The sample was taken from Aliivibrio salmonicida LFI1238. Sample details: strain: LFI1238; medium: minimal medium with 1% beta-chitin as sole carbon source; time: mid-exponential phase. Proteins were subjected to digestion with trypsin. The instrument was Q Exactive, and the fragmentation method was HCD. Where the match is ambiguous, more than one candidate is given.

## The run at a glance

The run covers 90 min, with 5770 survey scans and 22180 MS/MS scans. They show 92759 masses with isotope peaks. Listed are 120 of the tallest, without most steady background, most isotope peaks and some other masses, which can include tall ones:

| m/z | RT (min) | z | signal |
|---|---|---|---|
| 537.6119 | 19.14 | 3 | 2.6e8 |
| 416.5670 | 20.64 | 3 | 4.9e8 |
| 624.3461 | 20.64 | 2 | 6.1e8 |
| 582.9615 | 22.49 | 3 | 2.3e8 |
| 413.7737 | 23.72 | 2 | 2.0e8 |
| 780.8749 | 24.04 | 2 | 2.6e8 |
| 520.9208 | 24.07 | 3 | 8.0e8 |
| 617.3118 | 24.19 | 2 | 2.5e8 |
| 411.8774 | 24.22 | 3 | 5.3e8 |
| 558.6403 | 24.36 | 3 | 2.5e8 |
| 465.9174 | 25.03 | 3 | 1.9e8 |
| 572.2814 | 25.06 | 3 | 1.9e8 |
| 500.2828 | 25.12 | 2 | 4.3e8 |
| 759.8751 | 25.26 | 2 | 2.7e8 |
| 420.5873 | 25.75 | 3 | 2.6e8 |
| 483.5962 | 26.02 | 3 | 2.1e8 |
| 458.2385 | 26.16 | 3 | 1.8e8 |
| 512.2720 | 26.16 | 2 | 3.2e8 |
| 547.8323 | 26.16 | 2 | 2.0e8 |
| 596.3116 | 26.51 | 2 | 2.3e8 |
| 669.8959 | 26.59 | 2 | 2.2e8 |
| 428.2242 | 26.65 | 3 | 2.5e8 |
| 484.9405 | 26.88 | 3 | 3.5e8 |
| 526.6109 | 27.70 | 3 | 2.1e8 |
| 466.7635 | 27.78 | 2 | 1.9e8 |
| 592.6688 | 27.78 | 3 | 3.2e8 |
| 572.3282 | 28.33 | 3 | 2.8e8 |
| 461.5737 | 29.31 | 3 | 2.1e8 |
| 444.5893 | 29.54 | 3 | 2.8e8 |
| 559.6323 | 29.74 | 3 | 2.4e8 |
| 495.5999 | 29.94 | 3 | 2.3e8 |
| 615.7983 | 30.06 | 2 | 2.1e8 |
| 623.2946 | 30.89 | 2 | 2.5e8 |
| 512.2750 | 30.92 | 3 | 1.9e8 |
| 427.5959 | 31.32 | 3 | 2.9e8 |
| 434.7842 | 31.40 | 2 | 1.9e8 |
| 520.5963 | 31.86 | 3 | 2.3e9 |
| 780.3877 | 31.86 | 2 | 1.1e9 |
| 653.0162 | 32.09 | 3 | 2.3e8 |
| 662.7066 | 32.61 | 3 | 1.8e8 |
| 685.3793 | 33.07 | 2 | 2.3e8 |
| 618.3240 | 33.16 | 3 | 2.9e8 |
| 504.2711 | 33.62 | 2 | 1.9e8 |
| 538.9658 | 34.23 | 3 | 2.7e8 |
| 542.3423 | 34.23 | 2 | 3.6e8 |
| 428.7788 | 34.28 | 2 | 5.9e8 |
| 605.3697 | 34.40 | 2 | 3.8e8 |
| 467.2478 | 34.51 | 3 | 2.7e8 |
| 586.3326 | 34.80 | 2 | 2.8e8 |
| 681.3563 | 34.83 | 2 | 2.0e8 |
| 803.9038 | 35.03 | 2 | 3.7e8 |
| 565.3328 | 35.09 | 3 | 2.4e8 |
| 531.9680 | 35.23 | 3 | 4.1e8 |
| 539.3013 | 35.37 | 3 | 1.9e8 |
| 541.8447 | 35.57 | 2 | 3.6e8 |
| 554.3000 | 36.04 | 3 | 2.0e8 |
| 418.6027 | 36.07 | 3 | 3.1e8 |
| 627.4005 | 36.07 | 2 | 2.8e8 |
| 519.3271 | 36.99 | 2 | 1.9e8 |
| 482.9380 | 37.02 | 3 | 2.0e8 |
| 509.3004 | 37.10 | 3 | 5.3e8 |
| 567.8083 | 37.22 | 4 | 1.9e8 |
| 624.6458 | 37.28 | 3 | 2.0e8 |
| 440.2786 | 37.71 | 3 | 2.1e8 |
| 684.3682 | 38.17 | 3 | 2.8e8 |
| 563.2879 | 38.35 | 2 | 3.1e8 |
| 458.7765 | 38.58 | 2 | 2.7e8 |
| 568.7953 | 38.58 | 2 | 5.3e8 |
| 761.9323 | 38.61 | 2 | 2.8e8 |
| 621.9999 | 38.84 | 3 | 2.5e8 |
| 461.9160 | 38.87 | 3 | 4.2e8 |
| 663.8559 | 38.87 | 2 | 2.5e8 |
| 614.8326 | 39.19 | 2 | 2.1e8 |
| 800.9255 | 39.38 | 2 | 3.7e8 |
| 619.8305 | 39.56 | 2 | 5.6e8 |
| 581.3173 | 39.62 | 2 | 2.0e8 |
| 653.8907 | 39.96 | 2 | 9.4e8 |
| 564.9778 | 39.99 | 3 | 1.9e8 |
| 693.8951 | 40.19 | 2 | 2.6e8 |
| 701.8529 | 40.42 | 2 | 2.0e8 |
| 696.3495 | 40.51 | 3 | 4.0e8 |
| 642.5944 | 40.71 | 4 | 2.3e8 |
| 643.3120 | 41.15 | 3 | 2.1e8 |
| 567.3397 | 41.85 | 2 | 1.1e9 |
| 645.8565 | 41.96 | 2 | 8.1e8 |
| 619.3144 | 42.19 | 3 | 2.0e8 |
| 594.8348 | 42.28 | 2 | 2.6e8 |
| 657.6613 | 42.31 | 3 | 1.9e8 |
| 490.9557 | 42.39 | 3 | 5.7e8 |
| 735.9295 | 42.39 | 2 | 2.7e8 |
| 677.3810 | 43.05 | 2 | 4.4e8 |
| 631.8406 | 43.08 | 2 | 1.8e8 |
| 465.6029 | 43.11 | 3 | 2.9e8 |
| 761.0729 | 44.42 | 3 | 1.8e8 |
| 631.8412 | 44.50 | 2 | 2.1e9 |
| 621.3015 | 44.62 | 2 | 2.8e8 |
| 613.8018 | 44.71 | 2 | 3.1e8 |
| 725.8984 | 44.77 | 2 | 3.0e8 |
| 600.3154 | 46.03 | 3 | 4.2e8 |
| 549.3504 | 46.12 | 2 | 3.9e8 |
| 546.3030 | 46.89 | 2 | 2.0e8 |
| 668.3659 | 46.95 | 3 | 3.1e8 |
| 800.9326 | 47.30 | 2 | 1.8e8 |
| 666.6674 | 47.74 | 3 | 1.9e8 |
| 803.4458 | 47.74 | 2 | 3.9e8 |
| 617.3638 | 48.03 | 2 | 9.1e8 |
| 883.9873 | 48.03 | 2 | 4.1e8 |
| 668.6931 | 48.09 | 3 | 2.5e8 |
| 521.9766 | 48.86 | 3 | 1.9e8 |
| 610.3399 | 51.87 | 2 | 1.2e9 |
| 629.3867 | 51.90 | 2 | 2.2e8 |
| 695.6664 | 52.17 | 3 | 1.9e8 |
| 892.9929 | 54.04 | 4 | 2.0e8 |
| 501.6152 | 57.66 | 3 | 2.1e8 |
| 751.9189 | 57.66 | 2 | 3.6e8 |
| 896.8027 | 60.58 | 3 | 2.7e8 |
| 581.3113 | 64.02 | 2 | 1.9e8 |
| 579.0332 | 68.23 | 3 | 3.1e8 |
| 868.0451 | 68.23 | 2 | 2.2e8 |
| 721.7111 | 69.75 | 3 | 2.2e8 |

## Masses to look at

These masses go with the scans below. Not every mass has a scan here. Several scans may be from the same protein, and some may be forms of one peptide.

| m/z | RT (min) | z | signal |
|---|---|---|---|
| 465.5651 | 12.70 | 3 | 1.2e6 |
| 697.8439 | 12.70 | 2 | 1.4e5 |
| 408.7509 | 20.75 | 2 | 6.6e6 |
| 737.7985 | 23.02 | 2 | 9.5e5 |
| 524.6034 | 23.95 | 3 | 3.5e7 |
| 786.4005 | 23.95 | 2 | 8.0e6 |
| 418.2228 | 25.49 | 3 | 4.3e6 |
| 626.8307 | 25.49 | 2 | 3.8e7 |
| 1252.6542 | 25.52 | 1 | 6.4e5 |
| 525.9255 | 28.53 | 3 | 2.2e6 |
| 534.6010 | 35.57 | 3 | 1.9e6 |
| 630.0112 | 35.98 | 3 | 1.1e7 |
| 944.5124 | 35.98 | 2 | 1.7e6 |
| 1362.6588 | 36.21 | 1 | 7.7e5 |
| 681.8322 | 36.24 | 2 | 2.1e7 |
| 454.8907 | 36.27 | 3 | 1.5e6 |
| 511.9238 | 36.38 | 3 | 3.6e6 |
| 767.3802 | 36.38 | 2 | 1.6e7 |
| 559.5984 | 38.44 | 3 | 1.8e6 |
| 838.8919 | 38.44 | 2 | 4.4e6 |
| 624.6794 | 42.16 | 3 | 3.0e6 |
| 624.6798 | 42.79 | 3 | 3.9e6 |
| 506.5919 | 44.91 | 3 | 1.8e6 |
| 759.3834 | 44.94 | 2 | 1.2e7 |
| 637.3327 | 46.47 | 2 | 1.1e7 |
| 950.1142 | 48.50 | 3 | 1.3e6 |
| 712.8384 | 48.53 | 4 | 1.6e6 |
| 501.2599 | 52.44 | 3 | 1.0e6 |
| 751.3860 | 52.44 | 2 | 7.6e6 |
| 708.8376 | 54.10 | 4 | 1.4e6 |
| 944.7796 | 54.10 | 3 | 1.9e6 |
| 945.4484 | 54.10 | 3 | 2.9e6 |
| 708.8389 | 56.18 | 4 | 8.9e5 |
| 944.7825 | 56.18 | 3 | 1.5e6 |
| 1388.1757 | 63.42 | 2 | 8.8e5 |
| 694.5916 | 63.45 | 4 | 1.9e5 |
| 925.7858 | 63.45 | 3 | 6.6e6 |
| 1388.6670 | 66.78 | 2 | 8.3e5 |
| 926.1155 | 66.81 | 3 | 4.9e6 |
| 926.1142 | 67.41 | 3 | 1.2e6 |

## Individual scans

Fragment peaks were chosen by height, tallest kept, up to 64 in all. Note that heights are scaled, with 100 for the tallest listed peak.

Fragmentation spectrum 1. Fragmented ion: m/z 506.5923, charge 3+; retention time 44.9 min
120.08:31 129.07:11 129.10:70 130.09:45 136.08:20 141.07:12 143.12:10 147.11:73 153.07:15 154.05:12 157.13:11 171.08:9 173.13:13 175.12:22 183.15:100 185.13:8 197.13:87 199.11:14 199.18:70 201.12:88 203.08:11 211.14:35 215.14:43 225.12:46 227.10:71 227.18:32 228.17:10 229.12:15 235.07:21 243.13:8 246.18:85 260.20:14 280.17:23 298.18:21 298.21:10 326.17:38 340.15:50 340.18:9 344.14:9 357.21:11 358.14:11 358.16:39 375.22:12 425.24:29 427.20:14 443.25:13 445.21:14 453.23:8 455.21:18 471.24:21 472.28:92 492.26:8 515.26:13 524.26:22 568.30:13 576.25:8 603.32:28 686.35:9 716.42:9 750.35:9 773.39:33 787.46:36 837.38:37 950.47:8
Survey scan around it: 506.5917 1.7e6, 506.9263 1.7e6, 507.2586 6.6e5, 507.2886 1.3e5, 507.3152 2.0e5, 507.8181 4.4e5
Ion assignments:
mz,ion
147.11,y1
246.18,y2
375.22,y3
472.28,y4
603.32,y5
750.35,y6
837.38,y7
950.47,y8
524.26,y9(2+)
243.13,b2
358.16,b3
471.24,b4
568.30,b5
129.10,y1-18
130.09,y1-17
228.17,y2-18
357.21,y3-18
773.39,y7-64
492.26,y9-64(2+)
515.26,y9-18(2+)
686.35,y12-17(2+)
225.12,b2-18
340.15,b3-18
453.23,b4-18
215.14,a2
443.25,a4
280.17,PLS-18 internal
298.18,PLS internal
326.17,DIP internal
358.14,MPE internal
445.21,PLSM(+15.99) internal
576.25,PLSM(+15.99)M internal
Putative peptide: ELDIPLSM(+15.99)MPEVK
Assignment confidence: 95%
Protein: Glycerol kinase (glpK, B6ER09)

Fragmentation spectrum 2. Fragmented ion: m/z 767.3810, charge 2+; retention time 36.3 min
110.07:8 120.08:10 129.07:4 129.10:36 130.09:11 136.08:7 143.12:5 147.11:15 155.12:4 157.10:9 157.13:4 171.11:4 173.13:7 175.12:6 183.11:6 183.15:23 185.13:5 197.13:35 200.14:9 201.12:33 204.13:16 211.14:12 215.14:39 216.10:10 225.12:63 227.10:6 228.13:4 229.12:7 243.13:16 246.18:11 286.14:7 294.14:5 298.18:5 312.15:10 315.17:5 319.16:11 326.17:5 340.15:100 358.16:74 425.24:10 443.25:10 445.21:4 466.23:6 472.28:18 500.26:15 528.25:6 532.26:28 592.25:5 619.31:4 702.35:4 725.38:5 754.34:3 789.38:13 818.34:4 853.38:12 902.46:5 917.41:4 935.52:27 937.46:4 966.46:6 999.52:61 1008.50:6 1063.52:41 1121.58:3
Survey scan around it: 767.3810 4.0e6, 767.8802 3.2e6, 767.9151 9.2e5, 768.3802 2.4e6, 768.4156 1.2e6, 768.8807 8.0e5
Relative to scan 1, the neutral mass is about 15.99 Da heavier. The peaks in common include scan 1's b2, b3, y1, y2 and y4. Shifted by that mass, divided by the ion's charge: that scan's y5 to 619.31, y7 to 853.38, y8 to 966.46, y9(2+) to 532.26.
Ion assignments:
mz,ion
147.11,y1
246.18,y2
472.28,y4
619.31,y5
853.38,y7
966.46,y8
1063.52,y9
532.26,y9(2+)
243.13,b2
358.16,b3
129.10,y1-18
130.09,y1-17
702.35,y6-64
789.38,y7-64
902.46,y8-64
999.52,y9-64
500.26,y9-64(2+)
225.12,b2-18
340.15,b3-18
215.14,a2
173.13,LS-28 internal
183.11,LS-18 internal
183.15,IP-28 internal
201.12,LS internal
211.14,IP internal
227.10,PE internal
229.12,LD internal
298.18,PLS internal
326.17,DIP internal
445.21,PLSM(+15.99) internal
592.25,PLSM(+15.99)M(+15.99) internal
Putative peptide: ELDIPLSM(+15.99)M(+15.99)PEVK
Assignment confidence: 99%
Protein: Glycerol kinase (glpK, B6ER09)

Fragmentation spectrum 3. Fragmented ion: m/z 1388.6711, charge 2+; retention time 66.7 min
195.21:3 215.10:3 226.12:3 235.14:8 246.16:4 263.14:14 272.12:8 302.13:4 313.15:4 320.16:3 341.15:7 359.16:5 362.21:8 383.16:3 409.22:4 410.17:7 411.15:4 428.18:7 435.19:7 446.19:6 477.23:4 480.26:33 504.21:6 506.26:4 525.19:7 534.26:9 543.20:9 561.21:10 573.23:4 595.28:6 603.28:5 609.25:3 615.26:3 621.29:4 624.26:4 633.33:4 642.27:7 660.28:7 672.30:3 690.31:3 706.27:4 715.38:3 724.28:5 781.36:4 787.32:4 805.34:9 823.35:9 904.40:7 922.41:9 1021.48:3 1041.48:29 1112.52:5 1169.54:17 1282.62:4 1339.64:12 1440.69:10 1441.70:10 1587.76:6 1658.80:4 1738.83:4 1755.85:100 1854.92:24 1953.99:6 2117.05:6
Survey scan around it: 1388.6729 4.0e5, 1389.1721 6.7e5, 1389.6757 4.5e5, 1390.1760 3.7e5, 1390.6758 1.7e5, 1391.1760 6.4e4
Ion assignments:
mz,ion
246.16,y2
409.22,y3
480.26,y4
595.28,y5
781.36,y6
1041.48,y8
1112.52,y9
1169.54,y10
1282.62,y11
1339.64,y12
1440.69,y13
1587.76,y14
1658.80,y15
1755.85,y16
1854.92,y17
1953.99,y18
2117.05,y19
215.10,b2
302.13,b3
561.21,b6
660.28,b7
823.35,b8
922.41,b9
1021.48,b10
1738.83,y16-17
543.20,b6-18
642.27,b7-18
805.34,b8-18
904.40,b9-18
226.12,GAP internal
235.14,VY-28 internal
263.14,VY internal
272.12,N(+0.98)GV internal
320.16,GVY internal
359.16,SN(+0.98)GV internal
362.21,VYV internal
435.19,N(+0.98)GVY internal
1441.70,y13 iso1
Putative peptide: VDSSN(+0.98)GVYVVPAFTGLGAPYWDAYAR
Assignment confidence: 90%
Protein: Glycerol kinase (glpK, B6ER09)

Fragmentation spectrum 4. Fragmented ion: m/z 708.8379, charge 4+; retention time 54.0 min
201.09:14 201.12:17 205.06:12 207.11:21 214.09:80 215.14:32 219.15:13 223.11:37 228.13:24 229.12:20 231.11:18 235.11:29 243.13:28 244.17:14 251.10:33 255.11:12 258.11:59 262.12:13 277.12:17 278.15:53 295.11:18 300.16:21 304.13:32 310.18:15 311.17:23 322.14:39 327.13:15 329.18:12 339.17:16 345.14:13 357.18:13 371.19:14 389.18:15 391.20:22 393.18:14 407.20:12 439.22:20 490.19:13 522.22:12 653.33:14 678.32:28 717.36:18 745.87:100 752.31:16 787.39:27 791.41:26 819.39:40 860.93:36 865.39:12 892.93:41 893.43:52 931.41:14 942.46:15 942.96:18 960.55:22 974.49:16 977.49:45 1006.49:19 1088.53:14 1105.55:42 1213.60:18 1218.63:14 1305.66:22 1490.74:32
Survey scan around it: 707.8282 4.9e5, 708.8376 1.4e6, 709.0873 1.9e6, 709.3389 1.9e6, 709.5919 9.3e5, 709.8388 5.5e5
Ion assignments:
mz,ion
278.15,y2
407.20,y3
522.22,y4
678.32,y5
791.41,y6
977.49,y7
1105.55,y8
1218.63,y9
1305.66,y10
653.33,y10(2+)
717.36,y12(2+)
1490.74,y13
745.87,y13(2+)
819.39,y14(2+)
892.93,y15(2+)
942.46,y16(2+)
1006.49,y18(2+)
258.11,b3
345.14,b4
389.18,y3-18
1088.53,y8-17
787.39,y14-64(2+)
860.93,y15-64(2+)
974.49,y18-64(2+)
327.13,b4-18
490.19,b5-18
931.41,b10-18
201.09,EA internal
201.12,SI internal
205.06,M(+15.99)G internal
207.11,YA-28 internal
215.14,LE-28 internal
223.11,SY-28 internal
228.13,GAV internal
235.11,YA internal
243.13,LE internal
251.10,SY internal
295.11,FM(+15.99) internal
300.16,LEG internal
304.13,ASY-18 internal
311.17,SIQ-18 internal
322.14,ASY internal
329.18,SIQ internal
357.18,EGAV internal
371.19,ALEG internal
393.18,ASYA internal
893.43,y15(2+) iso1
942.96,y16(2+) iso1
Putative peptide: GEASYALEGAVFM(+15.99)GGASIQWLRDEMK
Assignment confidence: 99%
Protein: Glycerol kinase (glpK, B6ER09)

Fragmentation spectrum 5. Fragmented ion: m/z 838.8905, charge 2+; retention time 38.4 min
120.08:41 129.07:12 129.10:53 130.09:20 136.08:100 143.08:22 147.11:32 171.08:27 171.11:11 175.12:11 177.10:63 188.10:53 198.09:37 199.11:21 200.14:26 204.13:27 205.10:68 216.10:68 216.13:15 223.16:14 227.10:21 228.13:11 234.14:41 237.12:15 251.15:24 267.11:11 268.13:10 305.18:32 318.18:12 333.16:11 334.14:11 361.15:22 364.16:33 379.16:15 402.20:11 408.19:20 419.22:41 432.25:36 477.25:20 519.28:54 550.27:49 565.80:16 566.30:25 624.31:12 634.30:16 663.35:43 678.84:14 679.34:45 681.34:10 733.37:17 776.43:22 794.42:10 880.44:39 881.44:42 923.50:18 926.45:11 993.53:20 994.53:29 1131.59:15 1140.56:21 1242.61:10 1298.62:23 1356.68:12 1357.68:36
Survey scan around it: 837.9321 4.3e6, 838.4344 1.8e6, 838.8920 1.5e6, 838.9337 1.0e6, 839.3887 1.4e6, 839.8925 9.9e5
Ion assignments:
mz,ion
147.11,y1
204.13,y2
305.18,y3
419.22,y4
550.27,y5
663.35,y6
776.43,y7
923.50,y8
1140.56,y10
1298.62,y12
216.10,b2
379.16,b3
129.10,y1-18
130.09,y1-17
402.20,y4-17
198.09,b2-18
361.15,b3-18
188.10,a2
120.08,Imm-F
136.08,Imm-Y
Putative peptide: NTYGTGC(+57.02)FLLMNTGK
Assignment confidence: 99%
Protein: Glycerol kinase (glpK, B6ER09)
Likely also present: GFLPEHLFVDSPTSK (2+, m/z 837.43): b2 205.10, y2 234.14, b3 318.18, y4 432.25, y5 519.28, y6 634.30, b6 681.34, y7 733.37, b7 794.42, y8 880.44, y9 993.53, b11 1242.61, y12 1356.68

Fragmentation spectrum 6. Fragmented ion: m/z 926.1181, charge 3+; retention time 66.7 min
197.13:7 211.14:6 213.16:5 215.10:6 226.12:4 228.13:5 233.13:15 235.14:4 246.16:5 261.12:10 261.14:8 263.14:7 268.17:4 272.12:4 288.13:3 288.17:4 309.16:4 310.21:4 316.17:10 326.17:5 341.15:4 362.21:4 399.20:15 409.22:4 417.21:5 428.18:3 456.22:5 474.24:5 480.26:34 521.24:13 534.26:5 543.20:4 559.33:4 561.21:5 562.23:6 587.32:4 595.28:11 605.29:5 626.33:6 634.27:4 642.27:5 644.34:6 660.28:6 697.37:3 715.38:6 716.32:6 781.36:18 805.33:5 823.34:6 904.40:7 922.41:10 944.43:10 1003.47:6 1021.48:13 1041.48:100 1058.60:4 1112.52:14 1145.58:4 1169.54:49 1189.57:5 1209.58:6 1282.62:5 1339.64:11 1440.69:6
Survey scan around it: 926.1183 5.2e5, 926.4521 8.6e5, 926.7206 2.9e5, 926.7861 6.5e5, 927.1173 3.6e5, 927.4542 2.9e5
Same neutral mass as scan 3, in a different charge state and at about the same time. Recurring here: scan 3's y5, y6, y8, y9, y10, y11, y12 and y13.
Ion assignments:
mz,ion
246.16,y2
409.22,y3
480.26,y4
595.28,y5
781.36,y6
944.43,y7
1041.48,y8
521.24,y8(2+)
1112.52,y9
1169.54,y10
1282.62,y11
1339.64,y12
1440.69,y13
215.10,b2
561.21,b6
660.28,b7
823.34,b8
922.41,b9
1021.48,b10
1189.57,b12
543.20,b6-18
642.27,b7-18
805.33,b8-18
904.40,b9-18
1003.47,b10-18
197.13,VP internal
226.12,GAP internal
228.13,GLG internal
233.13,PY-28 internal
235.14,VY-28 internal
261.12,PY internal
263.14,VY internal
268.17,VPA internal
272.12,N(+0.98)GV internal
316.17,PAF internal
362.21,VYV internal
417.21,PAFT internal
474.24,PAFTG internal
562.23,PYWD internal
587.32,PAFTGL internal
Putative peptide: VDSSN(+0.98)GVYVVPAFTGLGAPYWDAYAR
Assignment confidence: 95%
Protein: Glycerol kinase (glpK, B6ER09)

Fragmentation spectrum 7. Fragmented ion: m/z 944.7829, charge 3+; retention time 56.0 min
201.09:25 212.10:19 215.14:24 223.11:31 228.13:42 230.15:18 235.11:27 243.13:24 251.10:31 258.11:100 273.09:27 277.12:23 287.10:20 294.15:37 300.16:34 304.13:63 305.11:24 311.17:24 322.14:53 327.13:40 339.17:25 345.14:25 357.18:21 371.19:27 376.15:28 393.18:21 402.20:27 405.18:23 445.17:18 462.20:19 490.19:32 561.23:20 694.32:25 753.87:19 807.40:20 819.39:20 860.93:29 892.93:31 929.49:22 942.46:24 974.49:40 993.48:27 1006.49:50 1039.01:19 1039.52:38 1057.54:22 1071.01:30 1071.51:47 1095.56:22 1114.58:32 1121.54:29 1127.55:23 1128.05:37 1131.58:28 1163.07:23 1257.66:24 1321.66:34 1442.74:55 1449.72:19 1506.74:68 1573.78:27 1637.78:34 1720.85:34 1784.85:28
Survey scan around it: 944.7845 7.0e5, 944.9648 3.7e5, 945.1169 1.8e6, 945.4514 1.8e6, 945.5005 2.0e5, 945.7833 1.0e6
The same neutral mass as scan 4, in a different charge state, but 2 min later. A modification may sit on another residue here, which would move the fragments between the two sites. The peaks in common include that scan's b3, b4, y14(2+), y15(2+), y16(2+) and y18(2+).
Ion assignments:
mz,ion
294.15,y2
694.32,y5
807.40,y6
993.48,y7
1121.54,y8
1321.66,y10
1449.72,y12
1506.74,y13
753.87,y13(2+)
1637.78,y14
819.39,y14(2+)
1784.85,y15
892.93,y15(2+)
942.46,y16(2+)
1006.49,y18(2+)
1071.01,y19(2+)
1127.55,y20(2+)
1163.07,y21(2+)
258.11,b3
345.14,b4
230.15,y2-64
277.12,y2-17
405.18,y3-18
929.49,y7-64
1057.54,y8-64
1257.66,y10-64
1442.74,y13-64
1573.78,y14-64
1720.85,y15-64
860.93,y15-64(2+)
974.49,y18-64(2+)
1039.01,y19-64(2+)
1095.56,y20-64(2+)
327.13,b4-18
490.19,b5-18
561.23,b6-18
201.09,EA internal
215.14,LE-28 internal
223.11,SY-28 internal
228.13,GAV internal
235.11,YA internal
243.13,LE internal
251.10,SY internal
300.16,LEG internal
304.13,ASY-18 internal
322.14,ASY internal
357.18,EGAV internal
371.19,ALEG internal
393.18,ASYA internal
1039.52,y19-64(2+) iso1
1071.51,y19(2+) iso1
1128.05,y20(2+) iso1
Putative peptide: GEASYALEGAVFMGGASIQWLRDEM(+15.99)K
Assignment confidence: 99%
Protein: Glycerol kinase (glpK, B6ER09)

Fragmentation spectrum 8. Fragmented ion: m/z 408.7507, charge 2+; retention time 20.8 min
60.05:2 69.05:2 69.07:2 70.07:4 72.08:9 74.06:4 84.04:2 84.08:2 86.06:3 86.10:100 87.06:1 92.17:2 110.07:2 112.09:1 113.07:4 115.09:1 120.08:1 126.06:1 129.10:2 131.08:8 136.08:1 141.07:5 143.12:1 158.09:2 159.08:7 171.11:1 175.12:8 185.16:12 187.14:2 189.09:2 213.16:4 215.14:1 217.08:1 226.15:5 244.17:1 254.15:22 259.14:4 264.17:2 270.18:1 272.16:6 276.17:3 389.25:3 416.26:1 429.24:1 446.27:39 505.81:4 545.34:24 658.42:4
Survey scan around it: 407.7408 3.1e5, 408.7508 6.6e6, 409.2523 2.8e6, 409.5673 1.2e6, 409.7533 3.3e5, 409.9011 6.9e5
Ion assignments:
mz,ion
175.12,y1
276.17,y2
389.25,y3
446.27,y4
545.34,y5
658.42,y6
159.08,b2
272.16,b3
158.09,y1-17
259.14,y2-17
429.24,y4-17
264.17,y5-18(2+)
141.07,b2-18
254.15,b3-18
131.08,a2
244.17,a3
143.12,GL-28 internal
171.11,GL internal
185.16,IV-28 internal
187.14,TI-28 internal
213.16,IV internal
215.14,TI internal
270.18,IVG internal
72.08,Imm-V
74.06,Imm-T
86.10,Imm-L/I
112.09,Imm-R-17
Putative peptide: GTIVGLTR
Assignment confidence: 99%
Protein: Glycerol kinase (glpK, B6ER09)

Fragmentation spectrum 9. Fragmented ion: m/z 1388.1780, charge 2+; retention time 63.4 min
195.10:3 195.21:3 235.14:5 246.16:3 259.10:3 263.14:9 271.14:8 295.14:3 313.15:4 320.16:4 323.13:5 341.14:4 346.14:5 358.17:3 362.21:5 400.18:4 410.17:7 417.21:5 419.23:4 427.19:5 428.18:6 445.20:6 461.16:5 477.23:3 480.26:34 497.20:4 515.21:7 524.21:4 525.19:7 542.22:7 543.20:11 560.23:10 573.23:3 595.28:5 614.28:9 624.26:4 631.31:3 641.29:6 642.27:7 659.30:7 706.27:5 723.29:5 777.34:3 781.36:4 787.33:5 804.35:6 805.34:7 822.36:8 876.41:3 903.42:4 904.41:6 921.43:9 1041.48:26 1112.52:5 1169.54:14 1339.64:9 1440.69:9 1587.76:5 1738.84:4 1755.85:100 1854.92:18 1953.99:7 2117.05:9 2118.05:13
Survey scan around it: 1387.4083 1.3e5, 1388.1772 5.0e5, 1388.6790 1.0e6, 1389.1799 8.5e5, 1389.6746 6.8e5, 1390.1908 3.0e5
Compared with scan 3, the neutral mass is about 0.99 Da lighter. Shared peaks include scan 3's y10, y12, y13, y14, y16, y17, y18 and y19. Shifted by that mass: scan 3's b6 to 560.23, b7 to 659.30, b8 to 822.36, b9 to 921.43.
Ion assignments:
mz,ion
246.16,y2
480.26,y4
595.28,y5
781.36,y6
1041.48,y8
1112.52,y9
1169.54,y10
1339.64,y12
1440.69,y13
1587.76,y14
1755.85,y16
1854.92,y17
1953.99,y18
2117.05,y19
560.23,b6
659.30,b7
822.36,b8
921.43,b9
1738.84,y16-17
542.22,b6-18
543.20,b6-17
641.29,b7-18
642.27,b7-17
804.35,b8-18
805.34,b8-17
903.42,b9-18
904.41,b9-17
631.31,a7
235.14,VY-28 internal
259.10,SNG internal
263.14,VY internal
271.14,NGV internal
320.16,GVY internal
346.14,SSNG internal
358.17,SNGV internal
362.21,VYV internal
417.21,PAFT internal
419.23,GVYV internal
2118.05,y19 iso1
Putative peptide: VDSSNGVYVVPAFTGLGAPYWDAYAR
Assignment confidence: 98%
Protein: Glycerol kinase (glpK, B6ER09)

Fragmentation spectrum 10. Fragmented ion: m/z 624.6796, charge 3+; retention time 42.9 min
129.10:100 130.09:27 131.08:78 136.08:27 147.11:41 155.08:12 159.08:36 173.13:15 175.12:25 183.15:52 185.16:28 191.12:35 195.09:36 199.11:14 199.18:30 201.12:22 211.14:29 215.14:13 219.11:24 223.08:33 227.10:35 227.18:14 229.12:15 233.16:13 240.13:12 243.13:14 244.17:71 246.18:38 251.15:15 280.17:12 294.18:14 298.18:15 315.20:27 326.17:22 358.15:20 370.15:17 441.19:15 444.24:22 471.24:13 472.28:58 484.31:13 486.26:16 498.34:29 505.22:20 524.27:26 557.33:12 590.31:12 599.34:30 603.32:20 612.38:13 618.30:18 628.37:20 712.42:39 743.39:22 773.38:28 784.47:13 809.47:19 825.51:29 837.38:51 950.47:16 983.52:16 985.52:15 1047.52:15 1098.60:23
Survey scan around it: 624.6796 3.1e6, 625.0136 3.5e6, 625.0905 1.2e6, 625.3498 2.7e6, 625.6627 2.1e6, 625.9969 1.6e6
Relative to scan 2, this peptide measures about 338.27 Da heavier. The peaks in common include that scan's y1, y2 and y4.
Ion assignments:
mz,ion
147.11,y1
246.18,y2
472.28,y4
603.32,y5
837.38,y7
950.47,y8
1047.52,y9
524.27,y9(2+)
227.18,b2
484.31,b4
712.42,b6
825.51,b7
129.10,y1-18
130.09,y1-17
773.38,y7-64
983.52,y9-64
199.18,a2
280.17,PLS-18 internal
298.18,PLS internal
326.17,DIP internal
486.26,KELD internal
Putative peptide: LLKELDIPLSM(+15.99)MPEVK
Assignment confidence: 95%
Protein: Glycerol kinase (glpK, B6ER09)

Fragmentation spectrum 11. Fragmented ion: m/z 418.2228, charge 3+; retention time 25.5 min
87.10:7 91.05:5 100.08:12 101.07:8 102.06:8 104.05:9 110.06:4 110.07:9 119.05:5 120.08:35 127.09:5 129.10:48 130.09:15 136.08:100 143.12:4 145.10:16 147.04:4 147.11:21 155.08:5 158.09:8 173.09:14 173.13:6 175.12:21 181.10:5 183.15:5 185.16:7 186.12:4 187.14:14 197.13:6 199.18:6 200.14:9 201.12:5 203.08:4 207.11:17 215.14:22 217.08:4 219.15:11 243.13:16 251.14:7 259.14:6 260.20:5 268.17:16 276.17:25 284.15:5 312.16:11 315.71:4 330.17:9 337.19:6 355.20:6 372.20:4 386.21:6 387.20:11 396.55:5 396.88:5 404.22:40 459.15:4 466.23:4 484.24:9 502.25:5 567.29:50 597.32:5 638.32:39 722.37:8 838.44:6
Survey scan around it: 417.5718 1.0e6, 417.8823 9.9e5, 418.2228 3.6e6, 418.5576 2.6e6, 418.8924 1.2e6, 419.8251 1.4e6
Ion assignments:
mz,ion
175.12,y1
276.17,y2
404.22,y3
567.29,y4
284.15,y4(2+)
638.32,y5
838.44,y7
173.09,b2
502.25,b5
158.09,y1-17
259.14,y2-17
386.21,y3-18
387.20,y3-17
155.08,b2-18
268.17,b3-18
597.32,b6-18
145.10,a2
173.13,SI-28 internal
187.14,TL-28 internal
197.13,TL-18 internal
201.12,SI internal
215.14,TL internal
217.08,ES internal
243.13,LE internal
312.16,LES-18 internal
330.17,LES internal
101.07,Imm-Q
102.06,Imm-E
136.08,Imm-Y
Putative peptide: ATLESIAYQTR
Assignment confidence: 99%
Protein: Glycerol kinase (glpK, B6ER09)

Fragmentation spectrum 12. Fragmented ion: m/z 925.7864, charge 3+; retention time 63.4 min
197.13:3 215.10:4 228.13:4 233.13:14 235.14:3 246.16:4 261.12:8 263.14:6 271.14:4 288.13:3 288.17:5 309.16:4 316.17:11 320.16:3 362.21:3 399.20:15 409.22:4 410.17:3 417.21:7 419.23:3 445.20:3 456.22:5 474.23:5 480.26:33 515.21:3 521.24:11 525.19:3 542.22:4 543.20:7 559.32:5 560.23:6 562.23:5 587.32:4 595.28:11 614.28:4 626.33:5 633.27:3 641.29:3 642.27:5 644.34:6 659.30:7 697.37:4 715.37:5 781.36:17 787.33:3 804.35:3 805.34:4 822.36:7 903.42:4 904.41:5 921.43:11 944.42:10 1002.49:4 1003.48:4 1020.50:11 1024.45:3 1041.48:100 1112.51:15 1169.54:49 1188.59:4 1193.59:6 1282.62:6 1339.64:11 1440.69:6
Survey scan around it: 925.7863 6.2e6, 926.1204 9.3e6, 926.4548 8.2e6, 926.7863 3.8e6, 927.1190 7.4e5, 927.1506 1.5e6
The same neutral mass as scan 9, in a different charge state and at about the same time. Recurring here: that scan's y4, y5, y6, y8, y9, y10, y12 and y13.
Ion assignments:
mz,ion
246.16,y2
409.22,y3
480.26,y4
595.28,y5
781.36,y6
944.42,y7
1041.48,y8
521.24,y8(2+)
1112.51,y9
1169.54,y10
1282.62,y11
1339.64,y12
1440.69,y13
215.10,b2
560.23,b6
659.30,b7
822.36,b8
921.43,b9
1020.50,b10
1188.59,b12
1024.45,y8-17
542.22,b6-18
543.20,b6-17
641.29,b7-18
642.27,b7-17
804.35,b8-18
805.34,b8-17
903.42,b9-18
904.41,b9-17
1002.49,b10-18
1003.48,b10-17
197.13,VP internal
228.13,GLG internal
233.13,PY-28 internal
235.14,VY-28 internal
261.12,PY internal
263.14,VY internal
271.14,NGV internal
316.17,PAF internal
320.16,GVY internal
362.21,VYV internal
417.21,PAFT internal
419.23,GVYV internal
474.23,PAFTG internal
562.23,PYWD internal
587.32,PAFTGL internal
633.27,PYWDA internal
Putative peptide: VDSSNGVYVVPAFTGLGAPYWDAYAR
Assignment confidence: 99%
Protein: Glycerol kinase (glpK, B6ER09)

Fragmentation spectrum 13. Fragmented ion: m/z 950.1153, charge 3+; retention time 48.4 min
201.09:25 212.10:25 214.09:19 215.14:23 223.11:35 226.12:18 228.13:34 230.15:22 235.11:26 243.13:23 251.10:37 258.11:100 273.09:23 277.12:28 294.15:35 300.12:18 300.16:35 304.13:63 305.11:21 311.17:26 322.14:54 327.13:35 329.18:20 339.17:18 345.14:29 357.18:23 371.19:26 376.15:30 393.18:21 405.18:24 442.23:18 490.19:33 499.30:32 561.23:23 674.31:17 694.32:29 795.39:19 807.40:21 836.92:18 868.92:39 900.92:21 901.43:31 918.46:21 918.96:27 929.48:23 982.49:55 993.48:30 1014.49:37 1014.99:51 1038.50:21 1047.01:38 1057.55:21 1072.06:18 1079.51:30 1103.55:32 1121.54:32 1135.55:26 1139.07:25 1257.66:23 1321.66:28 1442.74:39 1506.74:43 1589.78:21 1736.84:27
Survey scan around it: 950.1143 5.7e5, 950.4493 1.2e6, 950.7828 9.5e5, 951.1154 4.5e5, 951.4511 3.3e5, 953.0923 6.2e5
Against scan 7, the neutral mass is about 16.00 Da heavier. The peaks in common include scan 7's b4, y2, y5, y6, y7, y8, y10 and y13. Moved by the same mass, divided by the ion's charge: scan 7's y15(2+) to 900.92, y18(2+) to 1014.49, y20(2+) to 1135.55.
Ion assignments:
mz,ion
294.15,y2
694.32,y5
807.40,y6
993.48,y7
1121.54,y8
1321.66,y10
1506.74,y13
900.92,y15(2+)
1014.49,y18(2+)
1135.55,y20(2+)
258.11,b3
345.14,b4
230.15,y2-64
277.12,y2-17
405.18,y3-18
929.48,y7-64
1057.55,y8-64
1257.66,y10-64
1442.74,y13-64
1589.78,y14-64
1736.84,y15-64
868.92,y15-64(2+)
982.49,y18-64(2+)
1103.55,y20-64(2+)
327.13,b4-18
490.19,b5-18
561.23,b6-18
674.31,b7-18
228.13,GAV internal
300.16,LEG internal
304.13,ASY-18 internal
311.17,SIQ-18 internal
322.14,ASY internal
329.18,SIQ internal
357.18,EGAV internal
371.19,ALEG internal
393.18,ASYA internal
901.43,y15(2+) iso1
1014.99,y18(2+) iso1
Putative peptide: GEASYALEGAVFM(+15.99)GGASIQWLRDEM(+15.99)K
Assignment confidence: 99%
Protein: Glycerol kinase (glpK, B6ER09)

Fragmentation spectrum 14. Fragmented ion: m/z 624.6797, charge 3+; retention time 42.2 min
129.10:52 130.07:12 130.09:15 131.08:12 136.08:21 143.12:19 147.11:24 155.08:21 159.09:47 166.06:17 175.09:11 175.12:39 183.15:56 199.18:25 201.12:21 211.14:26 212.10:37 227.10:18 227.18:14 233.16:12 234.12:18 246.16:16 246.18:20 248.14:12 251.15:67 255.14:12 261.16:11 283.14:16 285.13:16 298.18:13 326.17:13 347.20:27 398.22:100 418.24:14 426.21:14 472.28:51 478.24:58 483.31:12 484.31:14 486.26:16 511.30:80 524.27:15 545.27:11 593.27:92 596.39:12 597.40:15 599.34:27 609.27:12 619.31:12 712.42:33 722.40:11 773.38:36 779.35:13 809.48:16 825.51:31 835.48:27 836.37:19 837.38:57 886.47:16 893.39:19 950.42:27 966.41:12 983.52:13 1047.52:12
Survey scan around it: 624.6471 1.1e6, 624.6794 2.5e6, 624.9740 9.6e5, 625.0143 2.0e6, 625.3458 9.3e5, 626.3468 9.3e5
The same precursor as scan 10. A modification may sit on another residue here, which would move the fragments between the two sites. The peaks in common include scan 10's b6, b7, y1, y2, y4, y7, y9 and y9(2+).
Ion assignments:
mz,ion
147.11,y1
246.18,y2
472.28,y4
619.31,y5
837.38,y7
1047.52,y9
524.27,y9(2+)
227.18,b2
484.31,b4
597.40,b5
712.42,b6
825.51,b7
129.10,y1-18
130.09,y1-17
773.38,y7-64
886.47,y8-64
983.52,y9-64
199.18,a2
298.18,PLS internal
326.17,DIP internal
486.26,KELD internal
Putative peptide: LLKELDIPLSMM(+15.99)PEVK
Assignment confidence: 95%
Protein: Glycerol kinase (glpK, B6ER09)

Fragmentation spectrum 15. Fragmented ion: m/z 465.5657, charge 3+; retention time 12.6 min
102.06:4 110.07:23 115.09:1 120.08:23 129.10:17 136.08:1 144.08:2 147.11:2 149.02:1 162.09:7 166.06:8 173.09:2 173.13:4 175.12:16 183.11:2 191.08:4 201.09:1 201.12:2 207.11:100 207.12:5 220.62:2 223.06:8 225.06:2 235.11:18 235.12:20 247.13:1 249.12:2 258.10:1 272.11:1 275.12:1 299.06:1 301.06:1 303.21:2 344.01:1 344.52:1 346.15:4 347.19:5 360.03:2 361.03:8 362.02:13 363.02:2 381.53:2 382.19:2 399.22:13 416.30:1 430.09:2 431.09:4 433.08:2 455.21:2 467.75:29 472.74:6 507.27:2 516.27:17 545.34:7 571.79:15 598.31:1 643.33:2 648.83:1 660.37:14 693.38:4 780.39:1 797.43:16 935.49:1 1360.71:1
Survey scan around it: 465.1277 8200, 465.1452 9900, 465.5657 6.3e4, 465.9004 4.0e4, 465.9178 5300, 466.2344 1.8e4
Ion assignments:
mz,ion
175.12,y1
303.21,y2
416.30,y3
545.34,y4
660.37,y5
797.43,y6
399.22,y6(2+)
467.75,y7(2+)
516.27,y8(2+)
344.52,y8(3+)
235.11,b2
643.33,y5-17
507.27,y8-18(2+)
571.79,y9-18(2+)
207.11,a2
207.12,PH-28 internal
235.12,PH internal
247.13,HH-28 internal
275.12,HH internal
102.06,Imm-E
110.07,Imm-H
120.08,Imm-F
Putative peptide: SFEPHHDEIKR
Assignment confidence: 99%
Protein: Glycerol kinase (glpK, B6ER09)

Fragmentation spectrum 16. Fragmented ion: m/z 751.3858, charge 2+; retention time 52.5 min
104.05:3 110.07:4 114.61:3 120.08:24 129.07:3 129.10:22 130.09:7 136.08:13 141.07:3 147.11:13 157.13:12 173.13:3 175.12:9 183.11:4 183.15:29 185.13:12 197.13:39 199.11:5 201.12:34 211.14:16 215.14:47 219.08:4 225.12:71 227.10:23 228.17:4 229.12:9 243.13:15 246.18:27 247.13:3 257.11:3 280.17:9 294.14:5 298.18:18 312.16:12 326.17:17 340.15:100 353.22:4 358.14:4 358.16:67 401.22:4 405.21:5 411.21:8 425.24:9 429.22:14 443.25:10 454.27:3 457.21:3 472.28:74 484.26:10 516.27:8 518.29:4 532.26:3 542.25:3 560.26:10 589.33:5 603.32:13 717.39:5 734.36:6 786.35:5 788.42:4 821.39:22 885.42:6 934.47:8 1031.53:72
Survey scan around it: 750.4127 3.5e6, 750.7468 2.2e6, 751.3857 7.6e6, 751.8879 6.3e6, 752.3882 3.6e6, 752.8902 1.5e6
Relative to scan 1, this peptide measures about 16.00 Da lighter. Recurring here: scan 1's b2, b3, y1, y2, y4 and y5. Shifted by that mass, divided by the ion's charge: scan 1's y6 to 734.36, y7 to 821.39, y8 to 934.47, y9(2+) to 516.27.
Ion assignments:
mz,ion
147.11,y1
246.18,y2
472.28,y4
603.32,y5
734.36,y6
821.39,y7
934.47,y8
1031.53,y9
516.27,y9(2+)
243.13,b2
358.16,b3
129.10,y1-18
130.09,y1-17
228.17,y2-18
454.27,y4-18
225.12,b2-18
340.15,b3-18
215.14,a2
173.13,LS-28 internal
183.11,LS-18 internal
183.15,IP-28 internal
199.11,PE-28 internal
201.12,LS internal
211.14,IP internal
219.08,SM internal
227.10,PE internal
229.12,LD internal
280.17,PLS-18 internal
298.18,PLS internal
326.17,DIP internal
358.14,MPE internal
429.22,PLSM internal
457.21,MPEV internal
560.26,PLSMM internal
104.05,Imm-M
Putative peptide: ELDIPLSMMPEVK
Assignment confidence: 99%
Protein: Glycerol kinase (glpK, B6ER09)
Likely also present: ALISVSDKTGIVEFAQALTER (3+, m/z 750.08): y1 175.12, b2 185.13, y3 405.21, y4 518.29, y5 589.33, y6 717.39, y7 788.42

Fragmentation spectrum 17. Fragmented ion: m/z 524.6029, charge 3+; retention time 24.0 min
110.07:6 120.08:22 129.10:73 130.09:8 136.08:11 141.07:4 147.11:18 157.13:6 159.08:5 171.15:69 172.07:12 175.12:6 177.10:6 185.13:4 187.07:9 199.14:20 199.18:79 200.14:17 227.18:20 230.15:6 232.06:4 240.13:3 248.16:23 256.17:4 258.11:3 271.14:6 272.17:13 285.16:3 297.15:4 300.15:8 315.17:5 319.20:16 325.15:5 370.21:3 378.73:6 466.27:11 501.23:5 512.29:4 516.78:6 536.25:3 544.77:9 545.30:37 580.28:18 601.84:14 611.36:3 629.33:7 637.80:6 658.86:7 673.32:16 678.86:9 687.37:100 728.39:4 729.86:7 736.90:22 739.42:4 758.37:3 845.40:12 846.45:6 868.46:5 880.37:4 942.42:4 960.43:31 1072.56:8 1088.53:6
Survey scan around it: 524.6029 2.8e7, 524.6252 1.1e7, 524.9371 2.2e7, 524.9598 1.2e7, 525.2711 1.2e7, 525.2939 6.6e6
Ion assignments:
mz,ion
147.11,y1
248.16,y2
319.20,y3
466.27,y4
629.33,y5
315.17,y5(2+)
758.37,y6
845.40,y7
960.43,y8
1088.53,y9
544.77,y9(2+)
580.28,y10(2+)
637.80,y11(2+)
673.32,y12(2+)
729.86,y13(2+)
227.18,b2
129.10,y1-18
130.09,y1-17
230.15,y2-18
942.42,y8-18
536.25,y9-17(2+)
199.18,a2
258.11,ADA internal
300.15,LAD internal
120.08,Imm-F
136.08,Imm-Y
Putative peptide: LLADAKDSEYFATK
Assignment confidence: 99%
Protein: Glycerol kinase (glpK, B6ER09)

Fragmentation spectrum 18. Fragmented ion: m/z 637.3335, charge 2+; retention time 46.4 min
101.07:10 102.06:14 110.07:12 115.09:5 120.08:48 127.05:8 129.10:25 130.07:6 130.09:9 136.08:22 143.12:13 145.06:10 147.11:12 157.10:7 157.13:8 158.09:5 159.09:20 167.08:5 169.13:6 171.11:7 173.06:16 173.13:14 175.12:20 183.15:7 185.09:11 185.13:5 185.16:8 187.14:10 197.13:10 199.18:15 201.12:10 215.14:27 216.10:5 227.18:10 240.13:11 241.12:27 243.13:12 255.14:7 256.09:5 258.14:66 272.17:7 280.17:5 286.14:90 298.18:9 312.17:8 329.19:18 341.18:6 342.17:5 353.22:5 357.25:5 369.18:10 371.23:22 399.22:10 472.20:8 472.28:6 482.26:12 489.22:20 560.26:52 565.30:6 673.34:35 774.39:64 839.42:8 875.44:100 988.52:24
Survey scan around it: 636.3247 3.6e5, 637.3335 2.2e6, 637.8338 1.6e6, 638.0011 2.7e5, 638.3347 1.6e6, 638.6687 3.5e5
Ion assignments:
mz,ion
175.12,y1
272.17,y2
329.19,y3
489.22,y4
560.26,y5
673.34,y6
774.39,y7
875.44,y8
988.52,y9
173.06,b2
286.14,b3
399.22,b4
158.09,y1-17
255.14,y2-17
312.17,y3-17
472.20,y4-17
482.26,b5-18
145.06,a2
258.14,a3
371.23,a4
143.12,GL-28 internal
157.13,LA-28 internal
171.11,GL internal
185.13,LA internal
187.14,LT-28 internal
197.13,LT-18 internal
199.18,LL-28 internal
215.14,LT internal
227.18,LL internal
Putative peptide: N(+0.98)GLLTTLAC(+57.02)GPR
Assignment confidence: 98%
Protein: Glycerol kinase (glpK, B6ER09)

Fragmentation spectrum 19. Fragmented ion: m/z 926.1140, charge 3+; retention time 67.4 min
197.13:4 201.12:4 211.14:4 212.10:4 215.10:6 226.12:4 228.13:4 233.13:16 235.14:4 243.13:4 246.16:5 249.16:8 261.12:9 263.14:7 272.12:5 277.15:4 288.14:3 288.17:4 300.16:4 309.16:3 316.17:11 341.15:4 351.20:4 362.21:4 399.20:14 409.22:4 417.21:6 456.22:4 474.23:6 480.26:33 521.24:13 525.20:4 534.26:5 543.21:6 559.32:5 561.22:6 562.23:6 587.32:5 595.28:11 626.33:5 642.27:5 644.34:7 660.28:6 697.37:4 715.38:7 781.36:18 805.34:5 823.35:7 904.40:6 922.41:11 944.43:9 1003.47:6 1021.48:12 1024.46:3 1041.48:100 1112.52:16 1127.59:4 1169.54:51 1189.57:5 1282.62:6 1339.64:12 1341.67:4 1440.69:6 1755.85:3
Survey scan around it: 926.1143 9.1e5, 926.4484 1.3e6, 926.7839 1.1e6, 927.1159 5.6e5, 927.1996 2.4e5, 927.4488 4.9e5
Same neutral mass as scan 3, at another charge. Recurring here: that scan's y6, y8, y9, y10, y11, y12, y13 and y16.
Ion assignments:
mz,ion
246.16,y2
409.22,y3
480.26,y4
595.28,y5
781.36,y6
944.43,y7
1041.48,y8
521.24,y8(2+)
1112.52,y9
1169.54,y10
1282.62,y11
1339.64,y12
1440.69,y13
1755.85,y16
215.10,b2
561.22,b6
660.28,b7
823.35,b8
922.41,b9
1021.48,b10
1189.57,b12
1024.46,y8-17
543.21,b6-18
642.27,b7-18
805.34,b8-18
904.40,b9-18
1003.47,b10-18
197.13,VP internal
226.12,GAP internal
228.13,GLG internal
233.13,PY-28 internal
235.14,VY-28 internal
261.12,PY internal
263.14,VY internal
272.12,N(+0.98)GV internal
316.17,PAF internal
362.21,VYV internal
417.21,PAFT internal
474.23,PAFTG internal
562.23,PYWD internal
587.32,PAFTGL internal
Putative peptide: VDSSN(+0.98)GVYVVPAFTGLGAPYWDAYAR
Assignment confidence: 95%
Protein: Glycerol kinase (glpK, B6ER09)

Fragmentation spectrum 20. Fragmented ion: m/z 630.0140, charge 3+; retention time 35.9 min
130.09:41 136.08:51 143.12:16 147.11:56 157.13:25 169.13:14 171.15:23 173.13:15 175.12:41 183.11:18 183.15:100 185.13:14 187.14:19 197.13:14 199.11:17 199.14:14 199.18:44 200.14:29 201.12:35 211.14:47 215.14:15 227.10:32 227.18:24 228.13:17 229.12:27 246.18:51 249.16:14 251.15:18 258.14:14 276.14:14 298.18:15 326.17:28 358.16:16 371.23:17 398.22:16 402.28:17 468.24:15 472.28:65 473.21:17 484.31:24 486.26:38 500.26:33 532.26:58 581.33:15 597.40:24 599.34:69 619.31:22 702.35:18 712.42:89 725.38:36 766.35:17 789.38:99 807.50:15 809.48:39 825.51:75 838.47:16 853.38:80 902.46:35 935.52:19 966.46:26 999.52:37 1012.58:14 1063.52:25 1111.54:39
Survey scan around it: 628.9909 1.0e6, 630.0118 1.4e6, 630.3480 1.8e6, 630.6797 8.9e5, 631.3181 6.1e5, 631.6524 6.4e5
Relative to scan 14, the neutral mass is about 16.00 Da heavier. Recurring here: scan 14's b4, b5, b6, b7, y1, y2, y4 and y5. Shifted by that mass, divided by the ion's charge: scan 14's y7 to 853.38, y9 to 1063.52, y9(2+) to 532.26.
Ion assignments:
mz,ion
147.11,y1
246.18,y2
472.28,y4
619.31,y5
766.35,y6
853.38,y7
966.46,y8
1063.52,y9
532.26,y9(2+)
227.18,b2
484.31,b4
597.40,b5
712.42,b6
825.51,b7
130.09,y1-17
702.35,y6-64
789.38,y7-64
902.46,y8-64
999.52,y9-64
500.26,y9-64(2+)
169.13,b3-18(2+)
807.50,b7-18
199.18,a2
298.18,PLS internal
326.17,DIP internal
358.16,ELD internal
371.23,LKE internal
473.21,M(+15.99)PEV internal
486.26,KELD internal
Putative peptide: LLKELDIPLSM(+15.99)M(+15.99)PEVK
Assignment confidence: 99%
Protein: Glycerol kinase (glpK, B6ER09)

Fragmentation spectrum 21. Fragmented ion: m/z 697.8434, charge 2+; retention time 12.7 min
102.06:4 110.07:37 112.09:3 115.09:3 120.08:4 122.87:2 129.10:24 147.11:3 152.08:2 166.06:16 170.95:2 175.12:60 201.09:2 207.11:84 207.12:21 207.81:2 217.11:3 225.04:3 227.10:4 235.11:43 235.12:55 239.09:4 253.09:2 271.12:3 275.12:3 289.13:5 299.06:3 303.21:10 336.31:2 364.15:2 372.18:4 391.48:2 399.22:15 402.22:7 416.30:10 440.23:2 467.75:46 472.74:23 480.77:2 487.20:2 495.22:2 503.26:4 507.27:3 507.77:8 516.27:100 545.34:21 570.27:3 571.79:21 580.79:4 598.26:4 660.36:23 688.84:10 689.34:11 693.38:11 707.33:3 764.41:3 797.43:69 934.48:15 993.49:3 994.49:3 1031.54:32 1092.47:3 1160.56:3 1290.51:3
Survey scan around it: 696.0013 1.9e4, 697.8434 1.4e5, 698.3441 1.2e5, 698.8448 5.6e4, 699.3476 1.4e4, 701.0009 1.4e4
The same neutral mass as scan 15, at another charge and at about the same time. Shared peaks include scan 15's y2, y3, y4, y5, y6, y6(2+), y7(2+) and y8(2+).
Ion assignments:
mz,ion
175.12,y1
303.21,y2
416.30,y3
545.34,y4
660.36,y5
797.43,y6
399.22,y6(2+)
934.48,y7
467.75,y7(2+)
1031.54,y8
516.27,y8(2+)
580.79,y9(2+)
235.11,b2
364.15,b3
598.26,b5
1092.47,b9
507.27,y8-18(2+)
571.79,y9-18(2+)
207.11,a2
570.27,a5
688.84,precursor-18(2+)
207.12,PH-28 internal
227.10,EP internal
235.12,PH internal
253.09,HD internal
275.12,HH internal
372.18,PHH internal
487.20,PHHD internal
495.22,HDEI internal
102.06,Imm-E
110.07,Imm-H
112.09,Imm-R-17
120.08,Imm-F
689.34,precursor-18(2+) iso1
Putative peptide: SFEPHHDEIKR
Assignment confidence: 99%
Protein: Glycerol kinase (glpK, B6ER09)

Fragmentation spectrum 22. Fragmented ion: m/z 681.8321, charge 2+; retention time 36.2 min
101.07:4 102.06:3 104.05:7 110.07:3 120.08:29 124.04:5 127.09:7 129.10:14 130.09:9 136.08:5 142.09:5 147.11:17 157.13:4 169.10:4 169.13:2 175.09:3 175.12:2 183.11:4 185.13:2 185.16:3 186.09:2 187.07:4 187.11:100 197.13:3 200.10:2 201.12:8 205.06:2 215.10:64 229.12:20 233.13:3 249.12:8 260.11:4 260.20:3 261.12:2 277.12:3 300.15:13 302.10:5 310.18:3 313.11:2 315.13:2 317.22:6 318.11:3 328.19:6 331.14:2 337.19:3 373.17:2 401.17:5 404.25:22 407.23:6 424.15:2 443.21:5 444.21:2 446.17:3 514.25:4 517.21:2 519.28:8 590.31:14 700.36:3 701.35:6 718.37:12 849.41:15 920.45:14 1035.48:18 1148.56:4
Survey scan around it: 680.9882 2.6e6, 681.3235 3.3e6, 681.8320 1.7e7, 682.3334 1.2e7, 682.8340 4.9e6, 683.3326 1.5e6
Ion assignments:
mz,ion
147.11,y1
260.20,y2
317.22,y3
404.25,y4
519.28,y5
590.31,y6
718.37,y7
849.41,y8
920.45,y9
1035.48,y10
1148.56,y11
215.10,b2
328.19,b3
443.21,b4
514.25,b5
129.10,y1-18
130.09,y1-17
700.36,y7-18
701.35,y7-17
310.18,b3-18
187.11,a2
187.07,DA internal
200.10,QA internal
201.12,ID-28 internal
229.12,ID internal
260.11,MQ internal
300.15,IDA internal
315.13,QAD internal
318.11,DAM internal
331.14,AMQ internal
373.17,DSGI internal
446.17,DAMQ internal
101.07,Imm-Q
104.05,Imm-M
Putative peptide: DVIDAMQADSGIK
Assignment confidence: 99%
Protein: Glycerol kinase (glpK, B6ER09)

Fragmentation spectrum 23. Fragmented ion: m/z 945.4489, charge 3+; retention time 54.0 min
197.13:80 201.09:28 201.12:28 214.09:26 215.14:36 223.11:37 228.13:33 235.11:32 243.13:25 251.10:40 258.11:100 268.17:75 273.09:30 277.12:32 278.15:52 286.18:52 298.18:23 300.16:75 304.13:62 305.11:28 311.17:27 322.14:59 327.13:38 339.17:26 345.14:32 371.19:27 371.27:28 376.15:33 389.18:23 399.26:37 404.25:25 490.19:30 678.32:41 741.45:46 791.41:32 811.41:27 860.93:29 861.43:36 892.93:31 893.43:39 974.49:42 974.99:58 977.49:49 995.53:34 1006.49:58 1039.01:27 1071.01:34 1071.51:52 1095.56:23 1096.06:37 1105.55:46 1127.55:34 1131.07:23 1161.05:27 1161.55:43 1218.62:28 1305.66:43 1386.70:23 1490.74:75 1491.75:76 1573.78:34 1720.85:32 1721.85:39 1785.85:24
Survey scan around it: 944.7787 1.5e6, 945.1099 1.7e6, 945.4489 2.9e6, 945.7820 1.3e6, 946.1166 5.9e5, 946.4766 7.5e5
Ion assignments:
mz,ion
278.15,y2
678.32,y5
791.41,y6
977.49,y7
1105.55,y8
1218.62,y9
1305.66,y10
1490.74,y13
892.93,y15(2+)
1006.49,y18(2+)
1071.01,y19(2+)
1127.55,y20(2+)
258.11,b3
345.14,b4
389.18,y3-18
1573.78,y14-64
1720.85,y15-64
860.93,y15-64(2+)
974.49,y18-64(2+)
1039.01,y19-64(2+)
1095.56,y20-64(2+)
327.13,b4-18
490.19,b5-18
228.13,GAV internal
300.16,LEG internal
304.13,ASY-18 internal
322.14,ASY internal
371.19,ALEG internal
861.43,y15-64(2+) iso1
893.43,y15(2+) iso1
974.99,y18-64(2+) iso1
1071.51,y19(2+) iso1
1096.06,y20-64(2+) iso1
1491.75,y13 iso1
1721.85,y15-64 iso1
Putative peptide: GEASYALEGAVFM(+15.99)GGASIQWLRDEMK at M+2
Assignment confidence: 99%
Protein: Glycerol kinase (glpK, B6ER09)

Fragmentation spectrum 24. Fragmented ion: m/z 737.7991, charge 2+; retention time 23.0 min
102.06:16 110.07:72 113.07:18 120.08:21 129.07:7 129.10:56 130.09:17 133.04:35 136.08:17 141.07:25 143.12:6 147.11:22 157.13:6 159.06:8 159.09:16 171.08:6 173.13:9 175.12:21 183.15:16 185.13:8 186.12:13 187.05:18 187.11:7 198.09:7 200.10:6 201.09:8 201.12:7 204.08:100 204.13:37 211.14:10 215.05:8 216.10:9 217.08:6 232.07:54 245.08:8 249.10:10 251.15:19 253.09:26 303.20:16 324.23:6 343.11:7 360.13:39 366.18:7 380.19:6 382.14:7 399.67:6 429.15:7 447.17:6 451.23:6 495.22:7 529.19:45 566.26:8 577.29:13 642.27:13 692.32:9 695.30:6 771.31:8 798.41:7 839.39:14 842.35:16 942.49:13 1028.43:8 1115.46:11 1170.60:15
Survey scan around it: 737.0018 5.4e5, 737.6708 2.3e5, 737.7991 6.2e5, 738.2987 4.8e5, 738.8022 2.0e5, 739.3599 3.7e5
Ion assignments:
mz,ion
529.19,y4
642.27,y5
771.31,y6
842.35,y7
1028.43,y8
1115.46,y9
232.07,b2
360.13,b3
447.17,b4
343.11,b3-17
429.15,b4-18
133.04,a1
204.08,a2
198.09,QS-18 internal
200.10,AQ internal
201.09,AE internal
216.10,QS internal
217.08,DE-28 internal
245.08,DE internal
251.15,LH internal
253.09,HD internal
366.18,LHD internal
380.19,ELH internal
382.14,HDE internal
451.23,AELH internal
495.22,ELHD internal
102.06,Imm-E
110.07,Imm-H
159.09,Imm-W
Putative peptide: C(+57.02)AQSWAELHDEE
Assignment confidence: 99%
Protein: Glycerol kinase (glpK, B6ER09)

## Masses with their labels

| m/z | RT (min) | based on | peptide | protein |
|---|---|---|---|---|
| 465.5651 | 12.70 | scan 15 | SFEPHHDEIKR | glpK |
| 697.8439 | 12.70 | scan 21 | SFEPHHDEIKR | glpK |
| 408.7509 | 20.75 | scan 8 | GTIVGLTR | glpK |
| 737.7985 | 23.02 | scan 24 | C(+57.02)AQSWAELHDEE | glpK |
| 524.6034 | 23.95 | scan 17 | LLADAKDSEYFATK | glpK |
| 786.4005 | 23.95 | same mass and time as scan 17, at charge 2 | LLADAKDSEYFATK | glpK |
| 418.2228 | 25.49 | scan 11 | ATLESIAYQTR | glpK |
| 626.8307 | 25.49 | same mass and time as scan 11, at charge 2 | ATLESIAYQTR | glpK |
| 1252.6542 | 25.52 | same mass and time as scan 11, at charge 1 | ATLESIAYQTR | glpK |
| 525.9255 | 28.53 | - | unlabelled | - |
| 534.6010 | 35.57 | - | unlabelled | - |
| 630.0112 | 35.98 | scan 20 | LLKELDIPLSM(+15.99)M(+15.99)PEVK | glpK |
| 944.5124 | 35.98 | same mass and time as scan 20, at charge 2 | LLKELDIPLSM(+15.99)M(+15.99)PEVK | glpK |
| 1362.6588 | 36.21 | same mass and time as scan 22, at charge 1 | DVIDAMQADSGIK | glpK |
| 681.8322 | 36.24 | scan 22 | DVIDAMQADSGIK | glpK |
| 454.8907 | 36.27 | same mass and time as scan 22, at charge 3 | DVIDAMQADSGIK | glpK |
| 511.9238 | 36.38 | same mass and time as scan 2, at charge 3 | ELDIPLSM(+15.99)M(+15.99)PEVK | glpK |
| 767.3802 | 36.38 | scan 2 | ELDIPLSM(+15.99)M(+15.99)PEVK | glpK |
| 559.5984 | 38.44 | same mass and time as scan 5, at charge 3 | NTYGTGC(+57.02)FLLMNTGK | glpK |
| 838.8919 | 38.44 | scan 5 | NTYGTGC(+57.02)FLLMNTGK | glpK |
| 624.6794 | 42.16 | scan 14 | LLKELDIPLSMM(+15.99)PEVK | glpK |
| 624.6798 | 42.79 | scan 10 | LLKELDIPLSM(+15.99)MPEVK | glpK |
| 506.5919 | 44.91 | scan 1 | ELDIPLSM(+15.99)MPEVK | glpK |
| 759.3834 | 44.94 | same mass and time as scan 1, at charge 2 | ELDIPLSM(+15.99)MPEVK | glpK |
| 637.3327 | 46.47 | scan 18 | N(+0.98)GLLTTLAC(+57.02)GPR | glpK |
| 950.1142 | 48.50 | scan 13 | GEASYALEGAVFM(+15.99)GGASIQWLRDEM(+15.99)K | glpK |
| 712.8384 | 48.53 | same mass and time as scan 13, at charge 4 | GEASYALEGAVFM(+15.99)GGASIQWLRDEM(+15.99)K | glpK |
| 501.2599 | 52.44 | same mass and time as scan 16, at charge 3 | ELDIPLSMMPEVK | glpK |
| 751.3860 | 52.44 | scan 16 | ELDIPLSMMPEVK | glpK |
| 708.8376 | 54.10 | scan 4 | GEASYALEGAVFM(+15.99)GGASIQWLRDEMK | glpK |
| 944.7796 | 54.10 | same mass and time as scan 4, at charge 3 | GEASYALEGAVFM(+15.99)GGASIQWLRDEMK | glpK |
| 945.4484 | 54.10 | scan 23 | GEASYALEGAVFM(+15.99)GGASIQWLRDEMK at M+2 | glpK |
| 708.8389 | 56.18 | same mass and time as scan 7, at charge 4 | GEASYALEGAVFMGGASIQWLRDEM(+15.99)K | glpK |
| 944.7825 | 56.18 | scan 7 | GEASYALEGAVFMGGASIQWLRDEM(+15.99)K | glpK |
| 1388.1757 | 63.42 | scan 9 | VDSSNGVYVVPAFTGLGAPYWDAYAR | glpK |
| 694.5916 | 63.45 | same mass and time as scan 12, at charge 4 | VDSSNGVYVVPAFTGLGAPYWDAYAR | glpK |
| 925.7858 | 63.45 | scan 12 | VDSSNGVYVVPAFTGLGAPYWDAYAR | glpK |
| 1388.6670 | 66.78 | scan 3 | VDSSN(+0.98)GVYVVPAFTGLGAPYWDAYAR | glpK |
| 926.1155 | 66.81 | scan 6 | VDSSN(+0.98)GVYVVPAFTGLGAPYWDAYAR | glpK |
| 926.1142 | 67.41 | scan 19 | VDSSN(+0.98)GVYVVPAFTGLGAPYWDAYAR | glpK |

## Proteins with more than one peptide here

- Scans 1, 2, 3, 4, 5, 6, 7, 8, 9, 10, 11, 12, 13, 14, 15, 16, 17, 18, 19, 20, 21, 22, 23 and 24: 12 peptides of Glycerol kinase (glpK, B6ER09). These scans cover residues 204-219, 264-278, 285-370, 380-403, 470-480 and 493-504 of its 504 residues.